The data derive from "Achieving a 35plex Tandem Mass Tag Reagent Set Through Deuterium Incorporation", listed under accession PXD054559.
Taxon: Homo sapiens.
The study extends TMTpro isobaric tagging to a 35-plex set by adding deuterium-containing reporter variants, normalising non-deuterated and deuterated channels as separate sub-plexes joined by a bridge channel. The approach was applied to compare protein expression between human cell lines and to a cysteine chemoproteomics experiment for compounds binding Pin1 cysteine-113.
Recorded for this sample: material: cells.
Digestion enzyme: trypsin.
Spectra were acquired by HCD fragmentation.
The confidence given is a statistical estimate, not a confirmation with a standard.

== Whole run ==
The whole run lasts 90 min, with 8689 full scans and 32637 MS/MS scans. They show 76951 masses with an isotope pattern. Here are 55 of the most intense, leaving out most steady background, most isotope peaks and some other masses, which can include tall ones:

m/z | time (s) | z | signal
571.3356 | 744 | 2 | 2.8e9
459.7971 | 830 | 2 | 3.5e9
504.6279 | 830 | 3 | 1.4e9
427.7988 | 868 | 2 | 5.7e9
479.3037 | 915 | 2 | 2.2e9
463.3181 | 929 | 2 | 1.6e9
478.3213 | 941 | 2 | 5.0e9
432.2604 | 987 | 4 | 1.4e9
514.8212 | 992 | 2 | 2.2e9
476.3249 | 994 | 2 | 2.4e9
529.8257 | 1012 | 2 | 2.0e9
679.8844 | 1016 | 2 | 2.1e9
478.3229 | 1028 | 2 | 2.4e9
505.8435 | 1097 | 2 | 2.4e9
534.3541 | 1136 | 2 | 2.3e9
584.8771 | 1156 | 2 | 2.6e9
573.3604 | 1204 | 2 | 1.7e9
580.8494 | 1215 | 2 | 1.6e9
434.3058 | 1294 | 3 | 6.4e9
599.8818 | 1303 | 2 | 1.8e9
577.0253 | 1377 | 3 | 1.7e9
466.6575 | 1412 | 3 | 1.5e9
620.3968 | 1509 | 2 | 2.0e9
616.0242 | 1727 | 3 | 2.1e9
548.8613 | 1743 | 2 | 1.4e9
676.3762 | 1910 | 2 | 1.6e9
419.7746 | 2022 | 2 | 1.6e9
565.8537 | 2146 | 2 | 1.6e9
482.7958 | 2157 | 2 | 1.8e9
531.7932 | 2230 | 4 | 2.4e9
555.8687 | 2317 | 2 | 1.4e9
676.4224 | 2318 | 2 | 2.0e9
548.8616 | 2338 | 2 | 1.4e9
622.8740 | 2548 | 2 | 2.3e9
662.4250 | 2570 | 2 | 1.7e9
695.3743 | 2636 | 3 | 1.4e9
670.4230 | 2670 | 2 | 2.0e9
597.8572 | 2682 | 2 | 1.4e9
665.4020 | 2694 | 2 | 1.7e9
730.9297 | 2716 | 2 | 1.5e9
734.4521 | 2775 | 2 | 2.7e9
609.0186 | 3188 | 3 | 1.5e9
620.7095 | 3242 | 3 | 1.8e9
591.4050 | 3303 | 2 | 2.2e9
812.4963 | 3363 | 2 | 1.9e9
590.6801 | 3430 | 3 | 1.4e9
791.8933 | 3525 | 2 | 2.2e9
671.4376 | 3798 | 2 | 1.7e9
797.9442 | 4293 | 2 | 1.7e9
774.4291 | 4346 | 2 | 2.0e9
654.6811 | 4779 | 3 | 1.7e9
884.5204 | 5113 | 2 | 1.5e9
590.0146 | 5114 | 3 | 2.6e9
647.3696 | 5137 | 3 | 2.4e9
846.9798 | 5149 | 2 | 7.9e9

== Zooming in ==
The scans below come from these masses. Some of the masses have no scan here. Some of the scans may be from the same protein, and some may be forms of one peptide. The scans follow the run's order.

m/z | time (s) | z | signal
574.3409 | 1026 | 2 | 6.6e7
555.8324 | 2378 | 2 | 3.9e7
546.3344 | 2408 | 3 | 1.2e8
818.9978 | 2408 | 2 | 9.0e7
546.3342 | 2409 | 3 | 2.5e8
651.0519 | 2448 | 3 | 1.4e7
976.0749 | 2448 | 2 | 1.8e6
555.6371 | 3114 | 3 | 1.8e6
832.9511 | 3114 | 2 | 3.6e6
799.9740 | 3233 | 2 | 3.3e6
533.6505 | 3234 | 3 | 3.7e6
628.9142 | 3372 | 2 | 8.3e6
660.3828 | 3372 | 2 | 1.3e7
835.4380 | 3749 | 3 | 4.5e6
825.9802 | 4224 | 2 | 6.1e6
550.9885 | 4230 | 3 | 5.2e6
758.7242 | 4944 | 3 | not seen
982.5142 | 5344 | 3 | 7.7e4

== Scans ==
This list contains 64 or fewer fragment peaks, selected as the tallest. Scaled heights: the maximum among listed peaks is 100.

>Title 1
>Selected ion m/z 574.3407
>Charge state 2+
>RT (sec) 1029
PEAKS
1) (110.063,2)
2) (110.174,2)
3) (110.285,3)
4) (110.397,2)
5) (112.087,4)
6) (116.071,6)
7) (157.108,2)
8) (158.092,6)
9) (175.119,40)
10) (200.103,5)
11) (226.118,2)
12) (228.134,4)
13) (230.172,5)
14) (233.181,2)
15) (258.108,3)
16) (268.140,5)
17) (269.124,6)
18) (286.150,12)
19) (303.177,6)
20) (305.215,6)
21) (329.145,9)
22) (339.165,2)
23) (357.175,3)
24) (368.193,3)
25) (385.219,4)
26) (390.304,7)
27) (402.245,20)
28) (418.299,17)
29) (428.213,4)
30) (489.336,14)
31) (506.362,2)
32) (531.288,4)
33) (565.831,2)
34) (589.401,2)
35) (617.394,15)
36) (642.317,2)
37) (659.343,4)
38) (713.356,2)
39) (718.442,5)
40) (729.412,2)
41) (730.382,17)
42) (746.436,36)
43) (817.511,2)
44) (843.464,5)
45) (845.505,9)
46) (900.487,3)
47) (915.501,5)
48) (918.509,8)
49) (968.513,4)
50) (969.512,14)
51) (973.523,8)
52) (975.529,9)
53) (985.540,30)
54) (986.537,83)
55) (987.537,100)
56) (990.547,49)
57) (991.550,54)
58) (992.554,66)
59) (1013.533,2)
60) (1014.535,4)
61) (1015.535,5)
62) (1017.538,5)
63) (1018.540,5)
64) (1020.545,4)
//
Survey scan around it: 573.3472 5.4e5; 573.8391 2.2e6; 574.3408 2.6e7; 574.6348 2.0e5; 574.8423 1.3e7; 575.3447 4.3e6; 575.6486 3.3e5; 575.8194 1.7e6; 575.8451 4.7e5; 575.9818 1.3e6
Best candidate: [+304.2071]-IAQEVQR (99%)
Peak assignments:
175.119 → y1+
303.177 → y2+
402.245 → y3+
531.288 → y4+
659.343 → y5+
730.382 → y6+
418.299 → b1+
489.336 → b2+
617.394 → b3+
746.436 → b4+
845.505 → b5+
157.108 → y1-H2O+
158.092 → y1-NH3+
286.150 → y2-NH3+
385.219 → y3-NH3+
642.317 → y5-NH3+
713.356 → y6-NH3+
729.412 → b4-NH3+
390.304 → a1+
589.401 → a3+
718.442 → a4+
817.511 → a5+
565.831 → parent-NH3++
329.145 → internal AQE
339.165 → internal QEV-H2O
357.175 → internal QEV
428.213 → internal AQEV
112.087 → imm(R-NH3)
305.215 → whole tag

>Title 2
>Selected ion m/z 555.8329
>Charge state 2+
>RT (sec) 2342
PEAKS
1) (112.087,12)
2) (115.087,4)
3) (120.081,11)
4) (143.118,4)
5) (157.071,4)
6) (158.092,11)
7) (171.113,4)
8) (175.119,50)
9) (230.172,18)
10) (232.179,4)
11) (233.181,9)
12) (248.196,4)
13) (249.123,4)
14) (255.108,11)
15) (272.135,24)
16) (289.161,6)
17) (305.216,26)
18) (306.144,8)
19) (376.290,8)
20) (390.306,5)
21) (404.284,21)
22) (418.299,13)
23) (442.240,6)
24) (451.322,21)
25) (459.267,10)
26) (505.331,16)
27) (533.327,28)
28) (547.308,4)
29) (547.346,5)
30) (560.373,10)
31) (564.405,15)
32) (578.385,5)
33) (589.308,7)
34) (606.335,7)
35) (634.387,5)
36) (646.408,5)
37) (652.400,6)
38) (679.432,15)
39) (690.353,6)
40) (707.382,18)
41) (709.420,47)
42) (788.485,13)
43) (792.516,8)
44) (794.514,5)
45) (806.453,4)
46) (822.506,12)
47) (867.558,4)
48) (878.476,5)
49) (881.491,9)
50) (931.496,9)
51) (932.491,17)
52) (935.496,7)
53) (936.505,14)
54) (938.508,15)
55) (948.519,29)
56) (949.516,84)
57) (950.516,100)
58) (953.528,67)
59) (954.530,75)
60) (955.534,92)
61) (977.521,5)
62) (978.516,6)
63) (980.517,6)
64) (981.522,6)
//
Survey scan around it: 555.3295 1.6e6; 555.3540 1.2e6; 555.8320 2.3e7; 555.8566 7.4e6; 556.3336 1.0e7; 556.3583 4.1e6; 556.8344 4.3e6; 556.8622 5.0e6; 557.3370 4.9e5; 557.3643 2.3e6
Best candidate: [+304.2071]-VTFGLNR (99%)
Peak assignments:
175.119 → y1+
289.161 → y2+
459.267 → y4+
606.335 → y5+
707.382 → y6+
404.284 → b1+
505.331 → b2+
652.400 → b3+
709.420 → b4+
822.506 → b5+
158.092 → y1-NH3+
272.135 → y2-NH3+
442.240 → y4-NH3+
589.308 → y5-NH3+
690.353 → y6-NH3+
634.387 → b3-H2O+
376.290 → a1+
794.514 → a5+
306.144 → internal TFG
112.087 → imm(R-NH3)
120.081 → imm(F)
305.216 → whole tag

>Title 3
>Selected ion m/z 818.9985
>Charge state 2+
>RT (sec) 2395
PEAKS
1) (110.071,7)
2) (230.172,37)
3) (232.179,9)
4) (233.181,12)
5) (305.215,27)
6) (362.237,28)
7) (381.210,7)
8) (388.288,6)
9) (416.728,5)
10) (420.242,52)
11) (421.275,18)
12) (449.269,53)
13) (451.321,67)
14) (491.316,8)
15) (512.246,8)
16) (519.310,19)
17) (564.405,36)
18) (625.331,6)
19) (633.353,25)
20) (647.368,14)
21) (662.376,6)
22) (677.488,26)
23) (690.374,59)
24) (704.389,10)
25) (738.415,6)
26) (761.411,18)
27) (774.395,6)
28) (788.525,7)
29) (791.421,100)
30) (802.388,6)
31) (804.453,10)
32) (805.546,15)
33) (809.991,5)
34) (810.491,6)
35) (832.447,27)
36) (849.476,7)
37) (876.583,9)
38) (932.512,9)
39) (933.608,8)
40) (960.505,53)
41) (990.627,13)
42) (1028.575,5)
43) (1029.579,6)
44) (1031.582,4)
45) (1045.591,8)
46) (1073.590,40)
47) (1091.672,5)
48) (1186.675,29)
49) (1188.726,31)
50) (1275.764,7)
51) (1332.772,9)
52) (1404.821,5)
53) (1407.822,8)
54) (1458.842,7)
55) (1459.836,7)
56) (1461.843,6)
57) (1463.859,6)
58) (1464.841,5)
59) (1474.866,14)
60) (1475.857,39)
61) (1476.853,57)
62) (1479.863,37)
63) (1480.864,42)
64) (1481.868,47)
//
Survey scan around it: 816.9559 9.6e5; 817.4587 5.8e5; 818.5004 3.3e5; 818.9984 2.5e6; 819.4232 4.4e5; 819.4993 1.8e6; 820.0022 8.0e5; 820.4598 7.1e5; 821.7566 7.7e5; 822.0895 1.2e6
Best candidate: [+304.2071]-GSPTGGAQLLK[+304.2071] (99%)
Peak assignments:
451.321 → y1+
564.405 → y2+
677.488 → y3+
805.546 → y4+
876.583 → y5+
933.608 → y6+
990.627 → y7+
1091.672 → y8+
1188.726 → y9+
1275.764 → y10+
362.237 → b1+
449.269 → b2+
647.368 → b4+
704.389 → b5+
761.411 → b6+
832.447 → b7+
960.505 → b8+
1073.590 → b9+
1186.675 → b10+
788.525 → y4-NH3+
421.275 → a2+
804.453 → a7+
932.512 → a8+
1045.591 → a9+
809.991 → parent-H2O++
810.491 → parent-NH3++
512.246 → internal PTGGAQ
305.215 → whole tag

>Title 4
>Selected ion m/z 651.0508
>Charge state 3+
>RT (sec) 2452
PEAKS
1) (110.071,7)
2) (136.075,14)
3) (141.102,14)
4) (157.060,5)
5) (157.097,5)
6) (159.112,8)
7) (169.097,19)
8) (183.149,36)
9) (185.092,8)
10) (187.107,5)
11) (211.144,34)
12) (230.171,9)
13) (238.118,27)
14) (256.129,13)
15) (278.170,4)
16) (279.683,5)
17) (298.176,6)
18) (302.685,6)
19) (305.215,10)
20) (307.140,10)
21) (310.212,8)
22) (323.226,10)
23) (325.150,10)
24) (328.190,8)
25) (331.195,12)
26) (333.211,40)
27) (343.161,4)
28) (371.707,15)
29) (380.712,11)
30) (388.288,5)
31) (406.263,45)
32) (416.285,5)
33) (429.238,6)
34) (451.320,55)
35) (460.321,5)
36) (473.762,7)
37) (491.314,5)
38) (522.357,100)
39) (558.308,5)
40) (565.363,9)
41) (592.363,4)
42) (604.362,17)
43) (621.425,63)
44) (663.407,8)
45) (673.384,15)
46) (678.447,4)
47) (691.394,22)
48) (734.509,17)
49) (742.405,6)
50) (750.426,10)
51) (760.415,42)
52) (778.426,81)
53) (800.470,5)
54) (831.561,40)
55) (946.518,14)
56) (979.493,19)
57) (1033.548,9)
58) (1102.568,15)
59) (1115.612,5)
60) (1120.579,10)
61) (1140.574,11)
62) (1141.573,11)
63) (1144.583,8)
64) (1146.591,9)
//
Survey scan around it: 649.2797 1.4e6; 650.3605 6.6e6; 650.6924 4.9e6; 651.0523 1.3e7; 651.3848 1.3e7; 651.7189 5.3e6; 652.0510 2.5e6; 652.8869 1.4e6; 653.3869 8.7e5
Best candidate: [+304.2071]-TPTSSPASSPLVAK[+304.2071] (99%)
Peak assignments:
451.320 → y1+
522.357 → y2+
621.425 → y3+
734.509 → y4+
831.561 → y5+
416.285 → y5++
406.263 → b1+
604.362 → b3+
691.394 → b4+
778.426 → b5+
946.518 → b7+
1033.548 → b8+
1120.579 → b9+
673.384 → b4-H2O+
760.415 → b5-H2O+
1102.568 → b9-H2O+
750.426 → a5+
141.102 → internal PA-CO
157.097 → internal SP-CO
169.097 → internal PA
183.149 → internal PL-CO
185.092 → internal SP
211.144 → internal PL
238.118 → internal SPA-H2O
256.129 → internal SPA
298.176 → internal SPL
310.212 → internal PLV
343.161 → internal SSPA
305.215 → whole tag

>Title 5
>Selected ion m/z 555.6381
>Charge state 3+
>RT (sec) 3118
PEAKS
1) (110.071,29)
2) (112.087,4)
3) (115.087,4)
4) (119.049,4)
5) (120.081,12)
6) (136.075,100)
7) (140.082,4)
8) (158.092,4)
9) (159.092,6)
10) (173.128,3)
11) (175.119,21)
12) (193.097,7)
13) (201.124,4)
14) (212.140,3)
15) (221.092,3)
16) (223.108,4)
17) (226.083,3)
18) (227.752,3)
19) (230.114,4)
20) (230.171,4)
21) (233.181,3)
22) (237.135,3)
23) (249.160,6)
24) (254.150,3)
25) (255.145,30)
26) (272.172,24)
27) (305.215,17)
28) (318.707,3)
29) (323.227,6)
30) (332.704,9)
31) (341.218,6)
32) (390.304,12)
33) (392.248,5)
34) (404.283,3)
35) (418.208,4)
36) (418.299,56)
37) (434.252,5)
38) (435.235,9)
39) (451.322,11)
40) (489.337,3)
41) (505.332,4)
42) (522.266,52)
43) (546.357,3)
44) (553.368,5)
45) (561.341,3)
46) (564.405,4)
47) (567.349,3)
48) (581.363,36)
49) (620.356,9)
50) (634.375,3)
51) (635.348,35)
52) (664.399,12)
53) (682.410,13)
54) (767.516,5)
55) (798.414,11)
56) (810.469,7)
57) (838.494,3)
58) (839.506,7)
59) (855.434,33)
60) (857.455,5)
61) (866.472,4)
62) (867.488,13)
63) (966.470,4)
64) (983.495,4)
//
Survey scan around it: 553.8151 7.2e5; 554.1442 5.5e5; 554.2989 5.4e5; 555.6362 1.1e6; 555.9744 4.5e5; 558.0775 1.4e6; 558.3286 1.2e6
Best candidate: [+304.2071]-LYTQGYISYPR (99%)
Peak assignments:
175.119 → y1+
272.172 → y2+
435.235 → y3+
522.266 → y4+
635.348 → y5+
798.414 → y6+
855.434 → y7+
983.495 → y8+
418.299 → b1+
581.363 → b2+
682.410 → b3+
810.469 → b4+
867.488 → b5+
158.092 → y1-NH3+
255.145 → y2-NH3+
418.208 → y3-NH3+
966.470 → y8-NH3+
664.399 → b3-H2O+
390.304 → a1+
553.368 → a2+
173.128 → internal IS-CO
193.097 → internal GY-CO
201.124 → internal IS
221.092 → internal GY
230.114 → internal TQ
112.087 → imm(R-NH3)
136.075 → imm(Y)
305.215 → whole tag

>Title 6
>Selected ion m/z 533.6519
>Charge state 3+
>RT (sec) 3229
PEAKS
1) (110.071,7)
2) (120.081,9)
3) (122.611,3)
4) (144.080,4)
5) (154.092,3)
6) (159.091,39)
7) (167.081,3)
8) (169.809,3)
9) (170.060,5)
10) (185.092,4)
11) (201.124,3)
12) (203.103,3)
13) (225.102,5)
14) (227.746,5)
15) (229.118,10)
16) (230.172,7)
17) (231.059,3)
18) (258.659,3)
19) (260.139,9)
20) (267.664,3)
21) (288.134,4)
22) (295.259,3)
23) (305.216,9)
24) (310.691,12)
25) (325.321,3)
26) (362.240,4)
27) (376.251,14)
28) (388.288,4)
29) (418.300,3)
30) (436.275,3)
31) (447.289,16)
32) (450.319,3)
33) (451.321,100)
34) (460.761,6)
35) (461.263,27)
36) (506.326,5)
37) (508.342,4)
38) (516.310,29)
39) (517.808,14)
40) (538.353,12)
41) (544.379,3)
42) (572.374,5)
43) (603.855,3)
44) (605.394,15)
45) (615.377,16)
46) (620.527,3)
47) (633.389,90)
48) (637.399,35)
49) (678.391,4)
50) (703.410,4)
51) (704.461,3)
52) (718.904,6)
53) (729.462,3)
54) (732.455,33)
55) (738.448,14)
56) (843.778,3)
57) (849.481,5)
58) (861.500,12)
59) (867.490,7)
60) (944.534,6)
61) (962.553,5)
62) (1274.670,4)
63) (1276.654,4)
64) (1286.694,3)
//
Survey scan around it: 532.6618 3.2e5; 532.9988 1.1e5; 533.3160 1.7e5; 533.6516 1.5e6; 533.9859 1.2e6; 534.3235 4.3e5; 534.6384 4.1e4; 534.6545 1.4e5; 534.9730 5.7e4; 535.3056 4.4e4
Best candidate: [+304.2071]-AASVVETWK[+304.2071] (99%)
Peak assignments:
451.321 → y1+
637.399 → y2+
738.448 → y3+
867.490 → y4+
376.251 → b1+
447.289 → b2+
633.389 → b4+
732.455 → b5+
861.500 → b6+
962.553 → b7+
310.691 → y2-NH3++
849.481 → y4-H2O+
516.310 → b3-H2O+
615.377 → b4-H2O+
944.534 → b7-H2O+
506.326 → a3+
605.394 → a4+
704.461 → a5+
201.124 → internal VE-CO
229.118 → internal VE
260.139 → internal TW-CO
288.134 → internal TW
159.091 → imm(W)
305.216 → whole tag

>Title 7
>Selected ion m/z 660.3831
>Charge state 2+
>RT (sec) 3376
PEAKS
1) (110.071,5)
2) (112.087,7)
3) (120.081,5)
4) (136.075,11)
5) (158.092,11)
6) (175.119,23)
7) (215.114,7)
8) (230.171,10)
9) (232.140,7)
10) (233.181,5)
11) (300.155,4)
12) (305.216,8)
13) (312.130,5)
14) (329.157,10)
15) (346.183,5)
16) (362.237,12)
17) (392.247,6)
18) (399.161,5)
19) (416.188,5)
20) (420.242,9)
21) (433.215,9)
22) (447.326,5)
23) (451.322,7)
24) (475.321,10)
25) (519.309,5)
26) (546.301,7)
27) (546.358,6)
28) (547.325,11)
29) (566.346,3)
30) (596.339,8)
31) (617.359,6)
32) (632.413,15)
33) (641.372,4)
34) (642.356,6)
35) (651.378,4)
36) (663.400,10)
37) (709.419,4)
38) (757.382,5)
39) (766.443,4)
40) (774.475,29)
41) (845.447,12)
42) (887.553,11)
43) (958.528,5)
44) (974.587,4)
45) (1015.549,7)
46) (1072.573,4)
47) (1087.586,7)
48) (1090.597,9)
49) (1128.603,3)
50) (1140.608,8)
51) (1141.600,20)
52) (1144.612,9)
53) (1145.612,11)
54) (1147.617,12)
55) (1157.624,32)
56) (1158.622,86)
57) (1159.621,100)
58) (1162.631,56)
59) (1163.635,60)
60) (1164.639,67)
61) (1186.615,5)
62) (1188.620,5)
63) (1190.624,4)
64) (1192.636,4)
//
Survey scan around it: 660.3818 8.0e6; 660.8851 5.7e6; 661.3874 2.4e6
Best candidate: [+304.2071]-GIADLLSNGR (99%)
Peak assignments:
175.119 → y1+
232.140 → y2+
346.183 → y3+
433.215 → y4+
546.301 → y5+
845.447 → y8+
958.528 → y9+
362.237 → b1+
475.321 → b2+
546.358 → b3+
774.475 → b5+
887.553 → b6+
974.587 → b7+
158.092 → y1-NH3+
215.114 → y2-NH3+
329.157 → y3-NH3+
416.188 → y4-NH3+
641.372 → y6-H2O+
642.356 → y6-NH3+
757.382 → y7-NH3+
447.326 → a2+
651.378 → parent-H2O++
300.155 → internal IAD
112.087 → imm(R-NH3)
305.216 → whole tag

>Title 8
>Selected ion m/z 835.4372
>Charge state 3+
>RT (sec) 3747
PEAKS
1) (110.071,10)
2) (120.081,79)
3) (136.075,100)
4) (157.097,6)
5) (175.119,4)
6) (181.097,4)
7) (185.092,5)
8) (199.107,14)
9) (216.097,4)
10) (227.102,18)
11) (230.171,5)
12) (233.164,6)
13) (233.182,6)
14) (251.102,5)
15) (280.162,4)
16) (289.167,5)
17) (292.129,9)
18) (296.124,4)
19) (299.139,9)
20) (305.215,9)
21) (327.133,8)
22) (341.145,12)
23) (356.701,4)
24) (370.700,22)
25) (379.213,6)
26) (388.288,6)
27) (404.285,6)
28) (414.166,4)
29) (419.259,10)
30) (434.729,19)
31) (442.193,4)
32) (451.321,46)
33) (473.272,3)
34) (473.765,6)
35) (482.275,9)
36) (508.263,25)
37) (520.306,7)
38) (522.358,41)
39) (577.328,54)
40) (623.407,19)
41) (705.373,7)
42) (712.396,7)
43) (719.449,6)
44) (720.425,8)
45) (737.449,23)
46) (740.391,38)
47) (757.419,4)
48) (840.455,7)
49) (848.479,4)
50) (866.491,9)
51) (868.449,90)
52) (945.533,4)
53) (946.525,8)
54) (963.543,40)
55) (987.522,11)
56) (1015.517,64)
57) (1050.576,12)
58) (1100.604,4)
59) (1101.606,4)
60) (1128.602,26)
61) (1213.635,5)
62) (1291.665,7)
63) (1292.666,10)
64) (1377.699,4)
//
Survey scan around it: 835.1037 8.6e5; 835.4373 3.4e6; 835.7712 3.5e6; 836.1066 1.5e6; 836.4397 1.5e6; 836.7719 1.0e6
Best candidate: [+304.2071]-NTGYQFIYYSPENTAK[+304.2071] (99%)
Peak assignments:
451.321 → y1+
522.358 → y2+
623.407 → y3+
737.449 → y4+
866.491 → y5+
963.543 → y6+
482.275 → y6++
1050.576 → y7+
1213.635 → y8+
419.259 → b1+
520.306 → b2+
577.328 → b3+
740.391 → b4+
868.449 → b5+
1015.517 → b6+
1128.602 → b7+
1291.665 → b8+
720.425 → y4-NH3+
848.479 → y5-H2O+
945.533 → y6-H2O+
946.525 → y6-NH3+
473.272 → y6-H2O++
473.765 → y6-NH3++
712.396 → a4+
840.455 → a5+
987.522 → a6+
1100.604 → a7+
157.097 → internal SP-CO
185.092 → internal SP
199.107 → internal PE-CO
216.097 → internal NT
227.102 → internal PE
251.102 → internal YS
292.129 → internal YQ
299.139 → internal YY-CO
327.133 → internal YY
341.145 → internal PEN
414.166 → internal YYS
442.193 → internal PENT
120.081 → imm(F)
136.075 → imm(Y)
305.215 → whole tag
1101.606 → a7+ isotope
1292.666 → b8+ isotope

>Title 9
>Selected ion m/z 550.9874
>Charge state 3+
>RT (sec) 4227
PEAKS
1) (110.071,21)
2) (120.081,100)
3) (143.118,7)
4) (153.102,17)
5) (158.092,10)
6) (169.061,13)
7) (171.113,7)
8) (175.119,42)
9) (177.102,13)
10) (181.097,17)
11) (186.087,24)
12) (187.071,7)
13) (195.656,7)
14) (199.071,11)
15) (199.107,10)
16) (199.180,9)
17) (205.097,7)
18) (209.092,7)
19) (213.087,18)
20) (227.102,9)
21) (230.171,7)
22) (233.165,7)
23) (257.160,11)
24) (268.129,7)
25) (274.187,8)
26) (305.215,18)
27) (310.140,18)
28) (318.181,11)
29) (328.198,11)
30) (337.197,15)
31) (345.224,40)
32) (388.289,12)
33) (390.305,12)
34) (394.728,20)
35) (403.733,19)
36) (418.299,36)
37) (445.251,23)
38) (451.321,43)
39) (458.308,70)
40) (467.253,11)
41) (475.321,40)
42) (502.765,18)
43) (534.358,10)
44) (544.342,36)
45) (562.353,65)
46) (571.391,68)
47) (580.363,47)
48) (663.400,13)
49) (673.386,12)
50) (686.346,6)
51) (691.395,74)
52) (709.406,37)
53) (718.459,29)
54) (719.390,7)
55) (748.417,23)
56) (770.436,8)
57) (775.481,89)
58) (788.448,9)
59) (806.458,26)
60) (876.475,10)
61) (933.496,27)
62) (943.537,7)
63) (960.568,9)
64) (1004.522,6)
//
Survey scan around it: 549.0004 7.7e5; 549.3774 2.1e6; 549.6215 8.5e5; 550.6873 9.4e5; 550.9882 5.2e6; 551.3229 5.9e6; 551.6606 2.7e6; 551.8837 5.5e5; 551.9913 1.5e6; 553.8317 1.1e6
Best candidate: [+304.2071]-IGSEGQGFLIAVR (99%)
Peak assignments:
175.119 → y1+
274.187 → y2+
345.224 → y3+
458.308 → y4+
571.391 → y5+
718.459 → y6+
775.481 → y7+
960.568 → y9+
418.299 → b1+
475.321 → b2+
562.353 → b3+
691.395 → b4+
748.417 → b5+
876.475 → b6+
933.496 → b7+
158.092 → y1-NH3+
257.160 → y2-NH3+
328.198 → y3-NH3+
943.537 → y9-NH3+
544.342 → b3-H2O+
673.386 → b4-H2O+
390.305 → a1+
534.358 → a3+
663.400 → a4+
143.118 → internal AV-CO
169.061 → internal EG-H2O
171.113 → internal AV
177.102 → internal GF-CO
186.087 → internal GQ
187.071 → internal EG
205.097 → internal GF
318.181 → internal GFL
120.081 → imm(F)
305.215 → whole tag

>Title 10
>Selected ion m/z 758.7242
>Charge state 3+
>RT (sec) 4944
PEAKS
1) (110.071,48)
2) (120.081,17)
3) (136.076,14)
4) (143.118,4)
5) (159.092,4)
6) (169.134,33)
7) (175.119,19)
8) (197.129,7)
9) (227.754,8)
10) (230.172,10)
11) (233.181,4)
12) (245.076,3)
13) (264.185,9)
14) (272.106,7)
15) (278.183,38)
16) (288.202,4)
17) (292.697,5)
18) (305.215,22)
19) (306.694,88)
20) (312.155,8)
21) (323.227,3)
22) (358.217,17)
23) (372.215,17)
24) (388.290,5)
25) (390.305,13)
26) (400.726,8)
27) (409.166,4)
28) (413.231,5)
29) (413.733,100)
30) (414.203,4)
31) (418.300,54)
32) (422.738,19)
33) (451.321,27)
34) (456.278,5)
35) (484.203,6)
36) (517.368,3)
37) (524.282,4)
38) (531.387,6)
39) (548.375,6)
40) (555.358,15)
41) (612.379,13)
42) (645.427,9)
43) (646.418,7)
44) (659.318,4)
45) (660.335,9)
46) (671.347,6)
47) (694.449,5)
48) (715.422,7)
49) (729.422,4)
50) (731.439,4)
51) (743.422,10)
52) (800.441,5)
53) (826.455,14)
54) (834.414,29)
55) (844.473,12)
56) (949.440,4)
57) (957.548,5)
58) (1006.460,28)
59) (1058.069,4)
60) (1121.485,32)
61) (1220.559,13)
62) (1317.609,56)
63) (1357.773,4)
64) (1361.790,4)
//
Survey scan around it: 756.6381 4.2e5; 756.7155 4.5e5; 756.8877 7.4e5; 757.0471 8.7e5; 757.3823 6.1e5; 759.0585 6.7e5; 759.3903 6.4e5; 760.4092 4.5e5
Best candidate: [+304.2071]-IHGMTIPVDGDYFTFTR (99%)
Peak assignments:
175.119 → y1+
524.282 → y4+
671.347 → y5+
834.414 → y6+
949.440 → y7+
1006.460 → y8+
1121.485 → y9+
1220.559 → y10+
1317.609 → y11+
659.318 → y11++
418.300 → b1+
555.358 → b2+
278.183 → b2++
612.379 → b3+
306.694 → b3++
743.422 → b4+
372.215 → b4++
844.473 → b5+
422.738 → b5++
957.548 → b6+
826.455 → b5-H2O+
413.733 → b5-H2O++
390.305 → a1+
715.422 → a4+
169.134 → internal PV-CO
197.129 → internal PV
312.155 → internal PVD
484.203 → internal PVDGD
110.071 → imm(H)
120.081 → imm(F)
136.076 → imm(Y)
305.215 → whole tag

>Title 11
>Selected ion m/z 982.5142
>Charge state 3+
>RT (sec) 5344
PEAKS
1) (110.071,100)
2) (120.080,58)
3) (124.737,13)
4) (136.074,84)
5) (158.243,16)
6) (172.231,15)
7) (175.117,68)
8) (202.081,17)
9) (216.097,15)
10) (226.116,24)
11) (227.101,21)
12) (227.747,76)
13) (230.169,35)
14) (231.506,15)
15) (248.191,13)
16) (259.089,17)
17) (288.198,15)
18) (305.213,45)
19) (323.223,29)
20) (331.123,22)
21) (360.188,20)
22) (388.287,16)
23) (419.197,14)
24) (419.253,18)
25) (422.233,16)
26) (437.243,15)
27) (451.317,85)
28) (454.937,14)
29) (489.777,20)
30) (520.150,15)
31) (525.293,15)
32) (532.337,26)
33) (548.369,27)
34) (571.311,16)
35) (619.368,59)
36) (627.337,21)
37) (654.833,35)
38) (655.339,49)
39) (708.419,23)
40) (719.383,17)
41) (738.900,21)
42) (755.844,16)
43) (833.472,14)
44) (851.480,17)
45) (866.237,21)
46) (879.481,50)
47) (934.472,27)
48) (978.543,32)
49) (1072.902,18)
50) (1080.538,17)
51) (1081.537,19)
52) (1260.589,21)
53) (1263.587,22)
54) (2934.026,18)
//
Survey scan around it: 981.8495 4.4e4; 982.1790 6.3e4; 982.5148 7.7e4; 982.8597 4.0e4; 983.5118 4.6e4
Best candidate: none found

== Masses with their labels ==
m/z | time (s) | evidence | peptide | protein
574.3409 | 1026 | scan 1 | [+304.2071]-IAQEVQR | NELFCD
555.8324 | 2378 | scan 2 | [+304.2071]-VTFGLNR | RRP1B
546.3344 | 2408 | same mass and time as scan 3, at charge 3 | [+304.2071]-GSPTGGAQLLK[+304.2071] | RRP1B
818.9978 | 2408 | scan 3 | [+304.2071]-GSPTGGAQLLK[+304.2071] | RRP1B
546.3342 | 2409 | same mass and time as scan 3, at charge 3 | [+304.2071]-GSPTGGAQLLK[+304.2071] | RRP1B
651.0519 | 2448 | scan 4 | [+304.2071]-TPTSSPASSPLVAK[+304.2071] | RRP1B
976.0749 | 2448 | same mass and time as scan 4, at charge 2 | [+304.2071]-TPTSSPASSPLVAK[+304.2071] | RRP1B
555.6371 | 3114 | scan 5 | [+304.2071]-LYTQGYISYPR | TOP3A (or a close relative)
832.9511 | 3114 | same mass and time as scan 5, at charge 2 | [+304.2071]-LYTQGYISYPR | TOP3A (or a close relative)
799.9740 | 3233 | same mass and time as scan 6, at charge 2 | [+304.2071]-AASVVETWK[+304.2071] | NELFCD
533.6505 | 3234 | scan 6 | [+304.2071]-AASVVETWK[+304.2071] | NELFCD
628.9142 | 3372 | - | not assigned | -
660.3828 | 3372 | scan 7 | [+304.2071]-GIADLLSNGR | TOP3A
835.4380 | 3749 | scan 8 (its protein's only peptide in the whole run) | [+304.2071]-NTGYQFIYYSPENTAK[+304.2071] | INPP4B (rests on one peptide)
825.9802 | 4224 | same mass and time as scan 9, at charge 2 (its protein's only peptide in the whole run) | [+304.2071]-IGSEGQGFLIAVR | ACAD8 (rests on one peptide)
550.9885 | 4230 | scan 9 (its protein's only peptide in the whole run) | [+304.2071]-IGSEGQGFLIAVR | ACAD8 (rests on one peptide)
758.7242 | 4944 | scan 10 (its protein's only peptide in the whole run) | [+304.2071]-IHGMTIPVDGDYFTFTR | ALDH1A2 (rests on one peptide)
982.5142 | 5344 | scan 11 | not assigned | -

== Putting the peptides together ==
- Scans 1 and 6: 2 peptides of Negative elongation factor C/D (NELFCD, Q8IXH7). These scans cover residues 261-267 and 363-371 of its 590 residues.
- Scans 2, 3 and 4: 3 peptides of Ribosomal RNA processing protein 1 homolog B (RRP1B, Q14684). These scans cover residues 512-522, 684-690 and 728-741 of its 758 residues.
- Scans 5 and 7: 2 peptides of DNA topoisomerase 3-alpha (TOP3A, Q13472). These scans cover residues 48-57 and 354-364 of its 1001 residues. 1 of the peptides could also come from a close relative.